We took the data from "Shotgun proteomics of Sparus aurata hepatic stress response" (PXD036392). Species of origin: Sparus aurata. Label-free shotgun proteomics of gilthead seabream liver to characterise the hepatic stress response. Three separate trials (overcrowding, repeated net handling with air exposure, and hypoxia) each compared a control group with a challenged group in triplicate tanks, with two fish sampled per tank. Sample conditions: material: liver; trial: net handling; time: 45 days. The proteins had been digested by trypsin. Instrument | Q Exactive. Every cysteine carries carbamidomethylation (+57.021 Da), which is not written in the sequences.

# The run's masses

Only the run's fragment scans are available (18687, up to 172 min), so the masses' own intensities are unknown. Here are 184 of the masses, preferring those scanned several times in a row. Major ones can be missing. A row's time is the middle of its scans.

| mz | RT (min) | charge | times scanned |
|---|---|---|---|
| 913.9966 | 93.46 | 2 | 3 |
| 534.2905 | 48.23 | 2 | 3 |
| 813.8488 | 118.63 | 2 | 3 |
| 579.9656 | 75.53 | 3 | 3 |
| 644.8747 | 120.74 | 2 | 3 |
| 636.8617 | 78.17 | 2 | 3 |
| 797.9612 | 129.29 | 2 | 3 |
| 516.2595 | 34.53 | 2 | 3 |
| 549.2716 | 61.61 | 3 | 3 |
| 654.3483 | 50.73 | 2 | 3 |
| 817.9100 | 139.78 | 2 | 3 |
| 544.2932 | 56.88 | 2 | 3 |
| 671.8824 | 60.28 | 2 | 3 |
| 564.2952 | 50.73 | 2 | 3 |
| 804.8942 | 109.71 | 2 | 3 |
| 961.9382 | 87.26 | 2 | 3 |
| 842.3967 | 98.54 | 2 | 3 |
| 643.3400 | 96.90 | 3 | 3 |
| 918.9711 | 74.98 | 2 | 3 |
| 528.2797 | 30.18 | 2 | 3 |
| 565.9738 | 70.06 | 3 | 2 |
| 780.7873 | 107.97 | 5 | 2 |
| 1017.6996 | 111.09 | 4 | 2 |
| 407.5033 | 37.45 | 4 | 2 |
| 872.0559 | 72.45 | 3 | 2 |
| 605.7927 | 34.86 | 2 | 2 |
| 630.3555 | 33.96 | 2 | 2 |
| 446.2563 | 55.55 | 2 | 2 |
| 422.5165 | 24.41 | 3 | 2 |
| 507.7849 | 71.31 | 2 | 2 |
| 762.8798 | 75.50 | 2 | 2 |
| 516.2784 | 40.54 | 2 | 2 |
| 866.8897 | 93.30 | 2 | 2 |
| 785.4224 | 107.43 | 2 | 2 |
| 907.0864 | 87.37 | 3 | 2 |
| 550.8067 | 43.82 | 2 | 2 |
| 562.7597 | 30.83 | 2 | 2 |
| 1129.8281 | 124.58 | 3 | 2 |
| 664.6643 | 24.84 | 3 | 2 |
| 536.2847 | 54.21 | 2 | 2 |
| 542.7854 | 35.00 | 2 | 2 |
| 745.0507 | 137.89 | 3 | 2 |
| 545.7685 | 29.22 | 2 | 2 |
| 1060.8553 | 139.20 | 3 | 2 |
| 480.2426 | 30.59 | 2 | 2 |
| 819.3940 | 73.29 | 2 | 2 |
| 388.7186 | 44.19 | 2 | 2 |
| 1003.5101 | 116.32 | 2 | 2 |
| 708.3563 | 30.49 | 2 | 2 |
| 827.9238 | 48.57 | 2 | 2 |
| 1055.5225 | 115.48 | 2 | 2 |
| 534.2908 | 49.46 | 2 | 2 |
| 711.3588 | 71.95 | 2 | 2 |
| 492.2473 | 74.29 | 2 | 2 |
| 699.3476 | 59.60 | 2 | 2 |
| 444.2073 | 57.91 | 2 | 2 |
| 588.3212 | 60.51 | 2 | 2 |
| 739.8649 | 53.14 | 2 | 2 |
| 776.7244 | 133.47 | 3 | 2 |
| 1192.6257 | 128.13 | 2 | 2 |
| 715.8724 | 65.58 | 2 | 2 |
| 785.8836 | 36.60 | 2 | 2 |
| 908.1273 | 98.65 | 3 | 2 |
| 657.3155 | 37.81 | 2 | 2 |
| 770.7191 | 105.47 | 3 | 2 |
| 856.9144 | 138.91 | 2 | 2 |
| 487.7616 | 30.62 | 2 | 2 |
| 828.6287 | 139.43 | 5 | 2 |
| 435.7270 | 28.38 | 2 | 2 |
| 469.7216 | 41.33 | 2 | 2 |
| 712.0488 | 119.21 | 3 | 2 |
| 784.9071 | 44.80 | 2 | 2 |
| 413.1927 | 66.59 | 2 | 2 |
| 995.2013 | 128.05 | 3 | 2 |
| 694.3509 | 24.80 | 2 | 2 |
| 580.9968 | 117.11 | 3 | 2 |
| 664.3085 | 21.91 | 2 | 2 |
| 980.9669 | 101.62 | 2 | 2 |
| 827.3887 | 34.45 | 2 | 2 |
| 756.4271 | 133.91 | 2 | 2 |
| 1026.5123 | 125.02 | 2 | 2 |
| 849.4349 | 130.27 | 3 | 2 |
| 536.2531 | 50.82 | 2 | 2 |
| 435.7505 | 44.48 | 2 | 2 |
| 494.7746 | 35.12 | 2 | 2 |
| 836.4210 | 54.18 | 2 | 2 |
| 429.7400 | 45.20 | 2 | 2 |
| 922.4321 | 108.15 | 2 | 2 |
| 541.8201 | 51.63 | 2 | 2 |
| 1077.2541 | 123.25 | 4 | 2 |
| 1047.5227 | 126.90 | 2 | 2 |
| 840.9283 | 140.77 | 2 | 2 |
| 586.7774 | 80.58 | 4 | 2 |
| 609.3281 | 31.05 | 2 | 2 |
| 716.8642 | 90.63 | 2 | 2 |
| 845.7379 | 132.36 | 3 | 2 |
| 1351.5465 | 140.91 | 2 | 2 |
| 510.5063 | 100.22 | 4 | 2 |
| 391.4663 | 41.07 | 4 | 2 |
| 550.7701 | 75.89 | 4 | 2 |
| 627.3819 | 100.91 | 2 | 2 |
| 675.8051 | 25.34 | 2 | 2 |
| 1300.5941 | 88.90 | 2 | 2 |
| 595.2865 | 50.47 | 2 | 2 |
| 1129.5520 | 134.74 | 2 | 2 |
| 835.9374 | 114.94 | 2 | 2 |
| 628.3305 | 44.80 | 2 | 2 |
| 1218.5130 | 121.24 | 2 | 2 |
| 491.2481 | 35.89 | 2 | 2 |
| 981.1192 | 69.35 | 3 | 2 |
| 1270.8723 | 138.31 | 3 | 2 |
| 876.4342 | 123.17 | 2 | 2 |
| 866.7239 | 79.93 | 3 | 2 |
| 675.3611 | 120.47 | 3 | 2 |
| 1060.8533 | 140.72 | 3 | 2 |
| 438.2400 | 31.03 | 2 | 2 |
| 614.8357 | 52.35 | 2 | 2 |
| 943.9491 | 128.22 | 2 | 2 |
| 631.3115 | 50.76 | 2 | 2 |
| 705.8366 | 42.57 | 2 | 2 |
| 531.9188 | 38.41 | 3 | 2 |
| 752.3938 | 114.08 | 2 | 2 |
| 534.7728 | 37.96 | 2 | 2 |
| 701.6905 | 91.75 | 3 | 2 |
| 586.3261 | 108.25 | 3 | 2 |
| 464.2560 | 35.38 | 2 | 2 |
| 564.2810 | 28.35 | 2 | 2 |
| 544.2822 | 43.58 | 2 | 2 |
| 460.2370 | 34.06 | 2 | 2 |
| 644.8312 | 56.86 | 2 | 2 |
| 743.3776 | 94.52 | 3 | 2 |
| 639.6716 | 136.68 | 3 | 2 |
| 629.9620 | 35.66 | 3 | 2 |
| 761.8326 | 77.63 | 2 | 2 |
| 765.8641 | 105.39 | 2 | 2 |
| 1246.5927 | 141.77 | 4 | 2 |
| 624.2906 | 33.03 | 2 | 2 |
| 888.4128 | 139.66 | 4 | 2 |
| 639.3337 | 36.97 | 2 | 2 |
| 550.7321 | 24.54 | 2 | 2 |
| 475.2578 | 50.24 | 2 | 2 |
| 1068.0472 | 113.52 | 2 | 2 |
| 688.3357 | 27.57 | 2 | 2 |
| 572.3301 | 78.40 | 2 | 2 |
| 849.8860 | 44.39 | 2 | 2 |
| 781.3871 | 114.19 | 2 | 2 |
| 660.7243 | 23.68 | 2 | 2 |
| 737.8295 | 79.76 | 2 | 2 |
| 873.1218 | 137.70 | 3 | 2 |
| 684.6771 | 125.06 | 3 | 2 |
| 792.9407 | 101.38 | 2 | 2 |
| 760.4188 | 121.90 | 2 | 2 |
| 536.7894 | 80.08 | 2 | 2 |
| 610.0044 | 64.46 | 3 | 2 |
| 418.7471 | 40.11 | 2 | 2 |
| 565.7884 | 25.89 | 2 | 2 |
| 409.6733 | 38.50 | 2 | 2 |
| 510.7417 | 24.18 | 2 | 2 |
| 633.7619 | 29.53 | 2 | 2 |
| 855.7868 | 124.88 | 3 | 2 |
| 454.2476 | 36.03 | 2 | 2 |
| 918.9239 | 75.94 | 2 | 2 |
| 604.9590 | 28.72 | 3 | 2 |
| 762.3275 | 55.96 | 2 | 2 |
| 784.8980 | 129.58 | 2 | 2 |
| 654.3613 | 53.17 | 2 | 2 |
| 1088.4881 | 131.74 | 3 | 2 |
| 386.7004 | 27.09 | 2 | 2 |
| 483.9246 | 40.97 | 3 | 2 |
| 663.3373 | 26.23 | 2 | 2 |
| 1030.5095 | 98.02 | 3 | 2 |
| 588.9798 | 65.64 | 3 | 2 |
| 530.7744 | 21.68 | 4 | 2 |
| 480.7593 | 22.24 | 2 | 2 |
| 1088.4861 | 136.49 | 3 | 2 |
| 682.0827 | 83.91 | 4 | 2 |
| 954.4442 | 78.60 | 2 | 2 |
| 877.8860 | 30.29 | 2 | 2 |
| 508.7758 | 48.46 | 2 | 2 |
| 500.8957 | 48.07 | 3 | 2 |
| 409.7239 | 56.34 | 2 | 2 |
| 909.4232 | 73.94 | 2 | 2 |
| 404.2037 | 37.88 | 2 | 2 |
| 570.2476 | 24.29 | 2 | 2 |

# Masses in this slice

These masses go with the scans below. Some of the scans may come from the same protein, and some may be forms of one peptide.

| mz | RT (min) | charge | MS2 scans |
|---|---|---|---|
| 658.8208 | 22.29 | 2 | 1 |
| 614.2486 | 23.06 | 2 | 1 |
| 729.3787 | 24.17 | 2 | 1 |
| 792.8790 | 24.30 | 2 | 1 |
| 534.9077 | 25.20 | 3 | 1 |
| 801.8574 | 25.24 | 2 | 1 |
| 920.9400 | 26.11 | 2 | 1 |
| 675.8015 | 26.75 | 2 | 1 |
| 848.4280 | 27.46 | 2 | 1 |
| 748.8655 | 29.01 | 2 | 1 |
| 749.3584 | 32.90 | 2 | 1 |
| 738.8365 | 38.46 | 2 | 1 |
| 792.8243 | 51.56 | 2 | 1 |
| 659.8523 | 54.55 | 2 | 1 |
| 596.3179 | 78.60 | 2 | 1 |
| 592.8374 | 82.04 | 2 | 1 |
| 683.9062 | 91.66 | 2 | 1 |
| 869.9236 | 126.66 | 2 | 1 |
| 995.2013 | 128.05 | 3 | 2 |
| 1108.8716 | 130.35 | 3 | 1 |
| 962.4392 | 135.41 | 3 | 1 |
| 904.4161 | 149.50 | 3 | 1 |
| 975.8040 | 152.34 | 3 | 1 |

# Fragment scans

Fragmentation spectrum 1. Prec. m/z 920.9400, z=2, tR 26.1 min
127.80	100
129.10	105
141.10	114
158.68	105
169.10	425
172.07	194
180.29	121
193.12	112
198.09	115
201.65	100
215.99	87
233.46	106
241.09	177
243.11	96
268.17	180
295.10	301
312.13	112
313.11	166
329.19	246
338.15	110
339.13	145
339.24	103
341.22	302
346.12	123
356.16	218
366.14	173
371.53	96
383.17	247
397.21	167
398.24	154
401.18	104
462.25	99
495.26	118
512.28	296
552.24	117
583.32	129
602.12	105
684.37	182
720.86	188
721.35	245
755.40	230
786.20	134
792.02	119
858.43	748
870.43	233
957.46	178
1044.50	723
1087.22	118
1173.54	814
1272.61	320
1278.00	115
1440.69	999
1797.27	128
Possible identities:
#1 AANGSPAVESSDATANGPPK, near certain
Ions assigned: 129.10 -> y1-H2O+ | 141.10 -> int. PA-CO | 169.10 -> int. PA | 172.07 -> int. NG | 243.11 -> int. ANG | 268.17 -> int. PAV | 341.22 -> y3+ | 356.16 -> int. NGSP | 383.17 -> b5-H2O+ | 397.21 -> int. PAVE | 398.24 -> y4+ | 401.18 -> b5+ | 495.26 -> y5-NH3+ | 512.28 -> y5+ | 552.24 -> b7-NH3+ | 583.32 -> y6+ | 684.37 -> y7+ | 720.86 -> y15++ | 721.35 -> y15++ M+1 | 755.40 -> y8+ | 870.43 -> y9+ | 957.46 -> y10+ | 1044.50 -> y11+ | 1173.54 -> y12+ | 1272.61 -> y13+ | 1440.69 -> y15+

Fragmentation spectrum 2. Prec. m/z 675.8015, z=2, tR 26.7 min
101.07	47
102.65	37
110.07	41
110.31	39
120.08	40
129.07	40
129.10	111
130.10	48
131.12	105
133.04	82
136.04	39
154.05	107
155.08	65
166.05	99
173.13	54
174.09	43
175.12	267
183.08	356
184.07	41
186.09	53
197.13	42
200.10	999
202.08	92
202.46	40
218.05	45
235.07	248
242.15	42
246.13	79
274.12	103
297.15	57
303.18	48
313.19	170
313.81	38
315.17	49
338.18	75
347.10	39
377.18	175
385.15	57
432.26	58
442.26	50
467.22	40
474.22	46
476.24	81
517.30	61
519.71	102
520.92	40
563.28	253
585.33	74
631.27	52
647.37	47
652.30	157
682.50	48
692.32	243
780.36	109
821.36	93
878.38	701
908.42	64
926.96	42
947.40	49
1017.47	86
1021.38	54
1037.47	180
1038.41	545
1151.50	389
Possible identities:
#1 AQLCGEESVSDR, near certain
Ions assigned: 101.07 -> imm(Q) | 133.04 -> imm(C(cam)) | 175.12 -> y1+ | 183.08 -> b2-NH3+ | 200.10 -> b2+ | 242.15 -> int. QL | 246.13 -> int. LC-CO | 274.12 -> int. LC | 313.19 -> b3+ | 347.10 -> int. CGE | 377.18 -> y3+ | 476.24 -> y4+ | 519.71 -> y9++ | 563.28 -> y5+ | 631.27 -> y11-H2O++ | 692.32 -> y6+ | 821.36 -> y7+ | 878.38 -> y8+ | 1021.38 -> y9-NH3+ | 1038.41 -> y9+ | 1151.50 -> y10+

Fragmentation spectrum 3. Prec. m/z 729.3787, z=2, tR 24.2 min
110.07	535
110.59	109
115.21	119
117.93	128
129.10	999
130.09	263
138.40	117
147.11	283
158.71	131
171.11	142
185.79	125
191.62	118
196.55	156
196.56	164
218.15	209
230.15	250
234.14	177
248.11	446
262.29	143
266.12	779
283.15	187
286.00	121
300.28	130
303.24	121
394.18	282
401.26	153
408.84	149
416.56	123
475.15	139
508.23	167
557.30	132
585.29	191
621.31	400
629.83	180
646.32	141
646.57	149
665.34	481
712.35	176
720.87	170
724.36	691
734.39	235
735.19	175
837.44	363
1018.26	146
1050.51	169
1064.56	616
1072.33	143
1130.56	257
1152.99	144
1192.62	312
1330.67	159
Possible identities: unassigned

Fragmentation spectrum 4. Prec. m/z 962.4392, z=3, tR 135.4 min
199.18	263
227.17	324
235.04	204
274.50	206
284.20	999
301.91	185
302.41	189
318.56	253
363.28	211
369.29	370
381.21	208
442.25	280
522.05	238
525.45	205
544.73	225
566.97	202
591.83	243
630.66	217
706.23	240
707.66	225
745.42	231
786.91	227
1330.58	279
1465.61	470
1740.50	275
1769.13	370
Possible identities:
#1 ILGIVENMSGFVCPHCSECSNIFSK, toss-up
Ions assigned: 199.18 -> a2+ | 227.17 -> b2+ | 284.20 -> b3+ | 381.21 -> y3+ | 1465.61 -> y12+

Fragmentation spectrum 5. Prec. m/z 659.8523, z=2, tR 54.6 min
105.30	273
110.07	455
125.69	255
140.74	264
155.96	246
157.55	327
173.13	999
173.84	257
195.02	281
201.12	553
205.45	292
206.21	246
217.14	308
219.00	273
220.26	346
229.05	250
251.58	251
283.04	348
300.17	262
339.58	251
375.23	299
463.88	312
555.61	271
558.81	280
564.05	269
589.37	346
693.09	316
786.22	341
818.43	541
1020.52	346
Possible identities:
#1 SLVSNNDTLTVR, very likely
Ions assigned: 173.13 -> a2+ | 201.12 -> b2+ | 375.23 -> y3+ | 589.37 -> y5+ | 818.43 -> y7+

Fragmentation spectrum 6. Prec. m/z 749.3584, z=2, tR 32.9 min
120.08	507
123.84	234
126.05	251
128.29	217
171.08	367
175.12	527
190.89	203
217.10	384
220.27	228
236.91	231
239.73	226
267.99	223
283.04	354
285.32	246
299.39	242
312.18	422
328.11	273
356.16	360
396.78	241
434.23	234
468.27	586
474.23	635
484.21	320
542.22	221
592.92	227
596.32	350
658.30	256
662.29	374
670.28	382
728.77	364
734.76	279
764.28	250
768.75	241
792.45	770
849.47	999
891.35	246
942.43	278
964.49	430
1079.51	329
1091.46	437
Possible identities:
#1 FSSPDN[Deamidated]GPVQGVHR, near certain
Ions assigned: 120.08 -> imm(F) | 175.12 -> y1+ | 217.10 -> b2-H2O+ | 312.18 -> y2+ | 328.11 -> int. PDN[Deamidated] | 468.27 -> y4+ | 474.23 -> y9-NH3++ | 596.32 -> y5+ | 662.29 -> b13++ | 792.45 -> y7+ | 849.47 -> y8+ | 964.49 -> y9+ | 1079.51 -> y10+

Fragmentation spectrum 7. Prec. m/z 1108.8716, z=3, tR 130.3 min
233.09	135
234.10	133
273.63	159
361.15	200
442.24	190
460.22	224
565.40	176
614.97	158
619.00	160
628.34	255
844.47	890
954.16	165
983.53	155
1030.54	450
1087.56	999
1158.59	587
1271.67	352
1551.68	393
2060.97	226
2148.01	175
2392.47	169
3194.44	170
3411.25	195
Possible identities:
#1 TMQVFEEGRTEGWGATCLLAGGEPTVELTGK, very likely
Ions assigned: 233.09 -> b2+ | 361.15 -> b3+ | 460.22 -> b4+ | 844.47 -> y8+ | 1030.54 -> y10+ | 1087.56 -> y11+ | 1158.59 -> y12+ | 1271.67 -> y13+ | 1551.68 -> b13+

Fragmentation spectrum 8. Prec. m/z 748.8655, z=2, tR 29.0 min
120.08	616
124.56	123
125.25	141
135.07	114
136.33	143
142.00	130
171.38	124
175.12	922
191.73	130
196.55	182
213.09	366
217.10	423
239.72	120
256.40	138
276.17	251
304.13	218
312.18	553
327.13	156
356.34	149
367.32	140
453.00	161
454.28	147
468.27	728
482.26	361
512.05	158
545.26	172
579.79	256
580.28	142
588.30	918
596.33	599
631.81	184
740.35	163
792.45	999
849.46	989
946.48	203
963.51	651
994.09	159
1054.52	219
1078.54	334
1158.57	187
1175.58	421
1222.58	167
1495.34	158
Against scan 6, the neutral mass is about 0.99 Da lighter. Recurring here: that scan's y1+, y2+, y4+, y5+, y7+ and y8+. Moved by the same mass: scan 6's y9+ to 963.51, y10+ to 1078.54.
Possible identities:
#1 FSSPDNGPVQGVHR, near certain
Ions assigned: 120.08 -> imm(F) | 175.12 -> y1+ | 213.09 -> int. PD | 217.10 -> b2-H2O+ | 304.13 -> b3-H2O+ | 312.18 -> y2+ | 327.13 -> int. PDN | 468.27 -> y4+ | 482.26 -> y9++ | 579.79 -> y11-NH3++ | 588.30 -> y11++ | 596.33 -> y5+ | 631.81 -> y12++ | 740.35 -> parent-NH3++ | 792.45 -> y7+ | 849.46 -> y8+ | 946.48 -> y9-NH3+ | 963.51 -> y9+ | 1078.54 -> y10+ | 1158.57 -> y11-NH3+ | 1175.58 -> y11+

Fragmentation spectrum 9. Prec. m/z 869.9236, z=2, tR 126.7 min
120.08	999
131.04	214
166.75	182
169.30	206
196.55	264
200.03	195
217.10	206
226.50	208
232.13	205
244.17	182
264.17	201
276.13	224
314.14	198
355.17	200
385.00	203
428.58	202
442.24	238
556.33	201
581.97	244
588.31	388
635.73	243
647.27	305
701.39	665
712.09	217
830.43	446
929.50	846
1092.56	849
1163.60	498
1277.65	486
Possible identities:
#1 DAFQNAYVELGGLGER, very likely
Ions assigned: 120.08 -> imm(F) | 276.13 -> int. FQ | 314.14 -> int. QNA | 588.31 -> y6+ | 647.27 -> b6+ | 701.39 -> y7+ | 830.43 -> y8+ | 929.50 -> y9+ | 1092.56 -> y10+ | 1163.60 -> y11+ | 1277.65 -> y12+

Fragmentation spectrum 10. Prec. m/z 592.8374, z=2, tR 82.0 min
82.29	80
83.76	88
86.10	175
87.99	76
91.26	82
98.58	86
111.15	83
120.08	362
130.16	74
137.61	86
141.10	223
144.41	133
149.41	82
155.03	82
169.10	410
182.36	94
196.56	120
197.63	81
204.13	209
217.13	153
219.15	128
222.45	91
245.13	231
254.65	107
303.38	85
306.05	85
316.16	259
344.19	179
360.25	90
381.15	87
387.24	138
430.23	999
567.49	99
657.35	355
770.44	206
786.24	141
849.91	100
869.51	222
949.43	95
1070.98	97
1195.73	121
Possible identities:
#1 APFVLGAVPEGK, near certain
Ions assigned: 86.10 -> imm(L/I) | 120.08 -> imm(F) | 141.10 -> a2+ | 169.10 -> b2+ | 204.13 -> y2+ | 217.13 -> int. PF-CO | 245.13 -> int. PF | 316.16 -> b3+ | 344.19 -> int. PFV | 430.23 -> y4+ | 657.35 -> y7+ | 770.44 -> y8+ | 869.51 -> y9+

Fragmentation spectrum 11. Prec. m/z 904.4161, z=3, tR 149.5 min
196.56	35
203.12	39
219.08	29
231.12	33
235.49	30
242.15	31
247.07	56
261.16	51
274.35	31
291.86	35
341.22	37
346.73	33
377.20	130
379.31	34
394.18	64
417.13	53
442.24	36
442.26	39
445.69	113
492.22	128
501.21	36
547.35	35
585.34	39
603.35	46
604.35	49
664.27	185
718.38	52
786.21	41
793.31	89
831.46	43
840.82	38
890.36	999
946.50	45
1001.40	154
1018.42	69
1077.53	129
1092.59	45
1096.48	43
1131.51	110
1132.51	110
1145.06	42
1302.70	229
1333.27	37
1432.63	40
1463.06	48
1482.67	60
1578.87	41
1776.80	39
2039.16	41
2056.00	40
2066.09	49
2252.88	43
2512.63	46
Possible identities:
#1 LFTAGIDLMDMASDVLQPEGDDMAR, near certain
Ions assigned: 219.08 -> int. MD-CO | 242.15 -> int. LQ | 247.07 -> int. MD | 261.16 -> b2+ | 341.22 -> int. VLQ | 377.20 -> y3+ | 417.13 -> int. EGDD | 445.69 -> y8++ | 492.22 -> y4+ | 585.34 -> b6-H2O+ | 603.35 -> b6+ | 664.27 -> y6+ | 718.38 -> b7+ | 793.31 -> y7+ | 831.46 -> b8+ | 890.36 -> y8+ | 1001.40 -> y9-NH3+ | 1018.42 -> y9+ | 1077.53 -> b10+ | 1131.51 -> y10+ | 1132.51 -> y10+ M+1 | 1432.63 -> y13+

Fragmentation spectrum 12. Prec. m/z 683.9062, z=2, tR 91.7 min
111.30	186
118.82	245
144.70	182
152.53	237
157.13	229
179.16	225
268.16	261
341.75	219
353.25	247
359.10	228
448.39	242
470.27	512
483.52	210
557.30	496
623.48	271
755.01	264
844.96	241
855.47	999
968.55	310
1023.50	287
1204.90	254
Possible identities:
#1 LATLLGLQSPPTR, very likely
Ions assigned: 157.13 -> a2+ | 268.16 -> b3-H2O+ | 470.27 -> y4+ | 557.30 -> y5+ | 855.47 -> y8+ | 968.55 -> y9+

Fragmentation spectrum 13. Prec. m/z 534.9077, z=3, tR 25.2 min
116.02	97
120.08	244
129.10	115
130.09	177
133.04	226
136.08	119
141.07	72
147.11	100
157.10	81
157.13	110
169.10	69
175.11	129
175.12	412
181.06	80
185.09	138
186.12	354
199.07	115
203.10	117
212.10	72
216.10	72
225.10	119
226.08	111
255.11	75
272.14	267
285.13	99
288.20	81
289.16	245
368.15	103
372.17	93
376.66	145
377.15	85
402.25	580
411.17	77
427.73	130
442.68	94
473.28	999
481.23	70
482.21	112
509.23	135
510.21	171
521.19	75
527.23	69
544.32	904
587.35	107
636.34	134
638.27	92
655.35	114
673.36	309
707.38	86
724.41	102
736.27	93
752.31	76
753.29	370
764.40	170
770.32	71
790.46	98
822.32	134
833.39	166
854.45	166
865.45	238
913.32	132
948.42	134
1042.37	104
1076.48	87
Possible identities:
#1 QNFHQDCEAAINR, near certain
Ions assigned: 120.08 -> imm(F) | 133.04 -> imm(C(cam)) | 175.12 -> y1+ | 225.10 -> b2-H2O+ | 226.08 -> b2-NH3+ | 272.14 -> y2-NH3+ | 285.13 -> int. FH | 289.16 -> y2+ | 372.17 -> b3-H2O+ | 376.66 -> b6-H2O++ | 377.15 -> b6-NH3++ | 402.25 -> y3+ | 473.28 -> y4+ | 509.23 -> b4-H2O+ | 510.21 -> b4-NH3+ | 521.19 -> b8-H2O++ | 527.23 -> b4+ | 544.32 -> y5+ | 638.27 -> b5-NH3+ | 655.35 -> y6-H2O+ | 673.36 -> y6+ | 752.31 -> b6-H2O+ | 753.29 -> b6-NH3+ | 770.32 -> b6+ | 833.39 -> y7+ | 913.32 -> b7-NH3+ | 948.42 -> y8+ | 1042.37 -> b8-NH3+ | 1076.48 -> y9+

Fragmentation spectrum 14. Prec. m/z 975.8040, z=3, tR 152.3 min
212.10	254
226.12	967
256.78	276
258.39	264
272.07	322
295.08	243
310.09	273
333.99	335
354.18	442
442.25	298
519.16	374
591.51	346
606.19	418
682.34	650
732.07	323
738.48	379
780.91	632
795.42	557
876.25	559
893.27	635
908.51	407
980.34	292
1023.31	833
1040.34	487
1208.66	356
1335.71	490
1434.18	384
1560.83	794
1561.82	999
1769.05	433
Possible identities: no peptide assigned

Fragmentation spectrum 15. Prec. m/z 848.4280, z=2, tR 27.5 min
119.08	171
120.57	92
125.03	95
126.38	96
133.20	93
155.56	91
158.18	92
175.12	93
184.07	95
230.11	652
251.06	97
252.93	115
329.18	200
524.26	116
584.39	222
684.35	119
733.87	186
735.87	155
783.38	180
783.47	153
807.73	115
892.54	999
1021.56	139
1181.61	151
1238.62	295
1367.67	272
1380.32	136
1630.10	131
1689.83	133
Possible identities:
#1 TQVEGCEPPNPAIRK, near certain
Ions assigned: 230.11 -> b2+ | 329.18 -> b3+ | 584.39 -> y5+ | 733.87 -> y13++ | 892.54 -> y8+ | 1181.61 -> y10+ | 1238.62 -> y11+ | 1367.67 -> y12+

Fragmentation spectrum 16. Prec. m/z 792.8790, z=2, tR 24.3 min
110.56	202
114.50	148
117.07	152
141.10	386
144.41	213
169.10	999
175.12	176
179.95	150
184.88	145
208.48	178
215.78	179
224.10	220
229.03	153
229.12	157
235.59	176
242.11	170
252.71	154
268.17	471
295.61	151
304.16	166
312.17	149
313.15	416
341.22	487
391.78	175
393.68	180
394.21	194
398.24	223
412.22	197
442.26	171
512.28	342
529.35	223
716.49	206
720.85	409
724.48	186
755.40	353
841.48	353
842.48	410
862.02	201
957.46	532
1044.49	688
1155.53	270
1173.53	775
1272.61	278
Relative to scan 1, the neutral mass is about 256.12 Da lighter. Recurring here: scan 1's y4+, y5+, y8+, y10+, y11+, y12+, y13+ and y15++.
Possible identities:
#1 GSPAVESSDATANGPPK, near certain
Ions assigned: 141.10 -> int. PA-CO | 169.10 -> int. PA | 224.10 -> b3-H2O+ | 229.12 -> int. VE | 242.11 -> b3+ | 268.17 -> int. PAV | 313.15 -> b4+ | 341.22 -> y3+ | 394.21 -> b5-H2O+ | 398.24 -> y4+ | 412.22 -> b5+ | 512.28 -> y5+ | 720.85 -> y15++ | 755.40 -> y8+ | 957.46 -> y10+ | 1044.49 -> y11+ | 1155.53 -> y12-H2O+ | 1173.53 -> y12+ | 1272.61 -> y13+

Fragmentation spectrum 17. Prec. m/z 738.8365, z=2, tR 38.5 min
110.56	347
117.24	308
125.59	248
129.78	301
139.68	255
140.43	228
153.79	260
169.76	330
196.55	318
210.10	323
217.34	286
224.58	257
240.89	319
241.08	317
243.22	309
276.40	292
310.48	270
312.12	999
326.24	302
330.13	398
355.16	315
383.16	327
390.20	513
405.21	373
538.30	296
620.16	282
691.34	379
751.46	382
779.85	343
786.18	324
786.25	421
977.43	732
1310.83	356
Possible identities:
#1 EEAAVNGDVMAGEGK, very likely
Ions assigned: 241.08 -> b2-H2O+ | 312.12 -> b3-H2O+ | 330.13 -> b3+ | 383.16 -> b4-H2O+ | 390.20 -> y4+ | 691.34 -> y7+ | 977.43 -> y10+

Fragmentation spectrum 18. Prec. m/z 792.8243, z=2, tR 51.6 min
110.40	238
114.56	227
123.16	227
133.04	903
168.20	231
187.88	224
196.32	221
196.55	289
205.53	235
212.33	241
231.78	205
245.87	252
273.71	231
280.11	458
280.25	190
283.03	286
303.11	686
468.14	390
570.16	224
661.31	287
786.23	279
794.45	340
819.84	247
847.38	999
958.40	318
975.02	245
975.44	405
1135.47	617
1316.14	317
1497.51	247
Possible identities:
#1 AACFCQGEERDEL, very likely
Ions assigned: 133.04 -> imm(C(cam)) | 303.11 -> b3+ | 468.14 -> int. CFC | 661.31 -> y5+ | 847.38 -> y7+ | 958.40 -> y8-NH3+ | 975.44 -> y8+ | 1135.47 -> y9+

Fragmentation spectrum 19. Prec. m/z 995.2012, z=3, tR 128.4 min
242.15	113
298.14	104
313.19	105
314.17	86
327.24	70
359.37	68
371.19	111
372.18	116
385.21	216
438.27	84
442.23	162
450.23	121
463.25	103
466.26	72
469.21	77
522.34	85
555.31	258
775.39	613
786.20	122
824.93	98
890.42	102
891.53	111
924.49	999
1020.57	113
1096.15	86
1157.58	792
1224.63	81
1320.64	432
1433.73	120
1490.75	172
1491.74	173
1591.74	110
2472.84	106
Possible identities: no peptide assigned
Several fragments fit a peptide of similar m/z: AIAELGIYPAVDPLDSTSR, charge 2, m/z 994.52; its peaks: 385.21 -> b4+ | 450.23 -> y4+ | 555.31 -> b6+ | 775.39 -> y7+ | 890.42 -> y8+ | 1157.58 -> y11+ | 1320.64 -> y12+ | 1433.73 -> y13+ | 1490.75 -> y14+

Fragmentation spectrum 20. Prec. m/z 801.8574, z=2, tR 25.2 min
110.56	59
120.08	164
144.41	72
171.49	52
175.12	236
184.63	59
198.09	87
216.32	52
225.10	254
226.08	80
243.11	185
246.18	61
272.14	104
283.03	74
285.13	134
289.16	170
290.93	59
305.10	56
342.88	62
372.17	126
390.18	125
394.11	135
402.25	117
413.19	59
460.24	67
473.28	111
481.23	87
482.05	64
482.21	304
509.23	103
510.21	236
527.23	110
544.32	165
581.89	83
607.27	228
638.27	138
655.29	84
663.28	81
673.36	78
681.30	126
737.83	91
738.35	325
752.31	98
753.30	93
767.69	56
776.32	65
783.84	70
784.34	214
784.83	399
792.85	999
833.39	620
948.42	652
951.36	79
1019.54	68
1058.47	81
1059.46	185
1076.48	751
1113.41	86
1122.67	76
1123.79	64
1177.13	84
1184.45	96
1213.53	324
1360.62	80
Same neutral mass as scan 13, in a different charge state and at about the same time. Shared peaks include that scan's y2+, y3+, y4+, y5+, y6+, y7+, y8+ and y9+.
Possible identities:
#1 QNFHQDCEAAINR, near certain
Ions assigned: 120.08 -> imm(F) | 175.12 -> y1+ | 225.10 -> b2-H2O+ | 226.08 -> b2-NH3+ | 243.11 -> b2+ | 272.14 -> y2-NH3+ | 285.13 -> int. FH | 289.16 -> y2+ | 372.17 -> b3-H2O+ | 390.18 -> b3+ | 402.25 -> y3+ | 413.19 -> int. FHQ | 473.28 -> y4+ | 509.23 -> b4-H2O+ | 510.21 -> b4-NH3+ | 527.23 -> b4+ | 544.32 -> y5+ | 607.27 -> y10++ | 638.27 -> b5-NH3+ | 655.29 -> b5+ | 673.36 -> y6+ | 737.83 -> y12++ | 752.31 -> b6-H2O+ | 753.30 -> b6-NH3+ | 792.85 -> parent-H2O++ | 833.39 -> y7+ | 948.42 -> y8+ | 1058.47 -> y9-H2O+ | 1059.46 -> y9-NH3+ | 1076.48 -> y9+ | 1113.41 -> b9-NH3+ | 1213.53 -> y10+ | 1360.62 -> y11+

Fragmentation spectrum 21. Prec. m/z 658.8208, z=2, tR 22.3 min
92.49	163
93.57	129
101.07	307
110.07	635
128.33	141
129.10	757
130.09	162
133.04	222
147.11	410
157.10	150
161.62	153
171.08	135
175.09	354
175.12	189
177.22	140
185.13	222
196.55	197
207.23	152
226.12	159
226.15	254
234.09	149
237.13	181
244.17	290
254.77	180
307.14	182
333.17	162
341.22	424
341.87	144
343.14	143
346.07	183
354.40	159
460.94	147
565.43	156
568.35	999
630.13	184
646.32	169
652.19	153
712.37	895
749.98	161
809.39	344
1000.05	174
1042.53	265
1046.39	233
Possible identities: not identified

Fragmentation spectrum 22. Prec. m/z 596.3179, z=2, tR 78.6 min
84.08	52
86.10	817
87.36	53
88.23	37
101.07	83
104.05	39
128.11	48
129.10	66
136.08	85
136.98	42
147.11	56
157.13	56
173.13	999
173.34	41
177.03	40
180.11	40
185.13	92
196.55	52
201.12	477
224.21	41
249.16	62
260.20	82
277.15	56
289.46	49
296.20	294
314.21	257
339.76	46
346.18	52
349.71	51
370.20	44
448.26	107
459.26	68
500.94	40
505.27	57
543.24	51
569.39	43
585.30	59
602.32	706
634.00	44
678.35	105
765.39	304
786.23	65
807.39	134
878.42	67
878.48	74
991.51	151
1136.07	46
Possible identities:
#1 TVLAETEGMLK, near certain
Ions assigned: 84.08 -> imm(K-NH3) | 86.10 -> imm(L/I) | 104.05 -> imm(M) | 129.10 -> y1-H2O+ | 147.11 -> y1+ | 157.13 -> int. LA-CO | 173.13 -> a2+ | 185.13 -> int. LA | 201.12 -> b2+ | 260.20 -> y2+ | 296.20 -> b3-H2O+ | 314.21 -> b3+ | 448.26 -> y4+ | 678.35 -> y6+ | 807.39 -> y7+ | 991.51 -> y9+

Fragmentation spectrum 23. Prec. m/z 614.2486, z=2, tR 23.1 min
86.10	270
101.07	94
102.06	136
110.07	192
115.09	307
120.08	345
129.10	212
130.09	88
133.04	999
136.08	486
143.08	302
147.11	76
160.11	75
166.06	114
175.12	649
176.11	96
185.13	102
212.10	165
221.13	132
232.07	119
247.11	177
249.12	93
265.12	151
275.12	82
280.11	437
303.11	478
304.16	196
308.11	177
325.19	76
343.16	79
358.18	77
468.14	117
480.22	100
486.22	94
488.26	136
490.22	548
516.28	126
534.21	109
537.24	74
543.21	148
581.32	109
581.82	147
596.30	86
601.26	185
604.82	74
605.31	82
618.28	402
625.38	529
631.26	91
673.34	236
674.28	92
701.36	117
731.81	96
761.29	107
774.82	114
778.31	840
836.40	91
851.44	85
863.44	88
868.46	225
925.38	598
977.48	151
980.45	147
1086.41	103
Against scan 18, this peptide measures about 357.15 Da lighter. Shared peaks include scan 18's b3+. Moved by the same mass: scan 18's y5+ to 304.16 (y2+ here), y7+ to 490.22 (y4+ here), y8+ to 618.28 (y5+ here), y9+ to 778.31 (y6+ here).
Possible identities:
#1 AACFCQGEER, near certain
Ions assigned: 101.07 -> imm(Q) | 102.06 -> imm(E) | 115.09 -> a2+ | 120.08 -> imm(F) | 133.04 -> imm(C(cam)) | 143.08 -> b2+ | 175.12 -> y1+ | 232.07 -> int. AC | 275.12 -> a3+ | 280.11 -> int. CF-CO | 303.11 -> b3+ | 304.16 -> y2+ | 308.11 -> int. CF | 468.14 -> int. CFC | 490.22 -> y4+ | 534.21 -> y8-H2O++ | 543.21 -> y8++ | 601.26 -> y5-NH3+ | 618.28 -> y5+ | 761.29 -> y6-NH3+ | 778.31 -> y6+ | 925.38 -> y7+

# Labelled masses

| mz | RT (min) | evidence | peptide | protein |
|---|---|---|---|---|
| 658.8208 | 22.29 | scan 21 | unassigned | - |
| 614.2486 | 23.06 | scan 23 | AACFCQGEER | PLA2G12B |
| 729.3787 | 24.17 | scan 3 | unassigned | - |
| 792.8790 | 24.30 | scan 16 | GSPAVESSDATANGPPK | VARS1 |
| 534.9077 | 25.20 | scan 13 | QNFHQDCEAAINR | fth1a |
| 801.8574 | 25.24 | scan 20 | QNFHQDCEAAINR | fth1a |
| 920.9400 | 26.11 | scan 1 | AANGSPAVESSDATANGPPK | VARS1 |
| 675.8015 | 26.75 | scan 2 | AQLCGEESVSDR | VARS1 |
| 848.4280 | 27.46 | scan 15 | TQVEGCEPPNPAIRK | GYS2 |
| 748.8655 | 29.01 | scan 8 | FSSPDNGPVQGVHR | Asialoglycoprotein receptor-like 1 (A0A671X8R6) |
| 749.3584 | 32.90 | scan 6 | FSSPDN[Deamidated]GPVQGVHR | Asialoglycoprotein receptor-like 1 (A0A671X8R6) |
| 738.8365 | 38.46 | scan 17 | EEAAVNGDVMAGEGK | QARS1 |
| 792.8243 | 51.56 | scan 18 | AACFCQGEERDEL | PLA2G12B |
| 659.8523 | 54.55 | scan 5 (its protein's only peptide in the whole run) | SLVSNNDTLTVR | ACAD11 (rests on one peptide) |
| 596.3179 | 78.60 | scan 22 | TVLAETEGMLK | RRBP1 |
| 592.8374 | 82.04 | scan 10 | APFVLGAVPEGK | GYS2 |
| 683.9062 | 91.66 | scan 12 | LATLLGLQSPPTR | EIF3A |
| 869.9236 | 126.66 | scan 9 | DAFQNAYVELGGLGER | ATP1A1 |
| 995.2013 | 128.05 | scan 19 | unassigned | - |
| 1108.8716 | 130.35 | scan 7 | TMQVFEEGRTEGWGATCLLAGGEPTVELTGK | GLYCTK |
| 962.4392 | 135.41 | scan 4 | ILGIVENMSGFVCPHCSECSNIFSK (uncertain) | NUBP2, if the peptide is right |
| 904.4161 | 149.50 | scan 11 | LFTAGIDLMDMASDVLQPEGDDMAR | ECH1 |
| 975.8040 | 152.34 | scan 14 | unassigned | - |

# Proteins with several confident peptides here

- Scans 1, 2 and 16: 3 peptides of Valine--tRNA ligase (VARS1, A0A671YKS2). These scans cover residues 220-239 and 981-992 of its 1277 residues.
- Scans 10 and 15: 2 peptides of Glycogen [starch] synthase (GYS2, A0A671V7A9). These scans cover residues 77-91 and 684-695 of its 704 residues.
- Scans 18 and 23: 2 peptides of Group XIIB secretory phospholipase A2-like protein (PLA2G12B, A0A671TP37). These scans cover residues 201-213 of its 213 residues.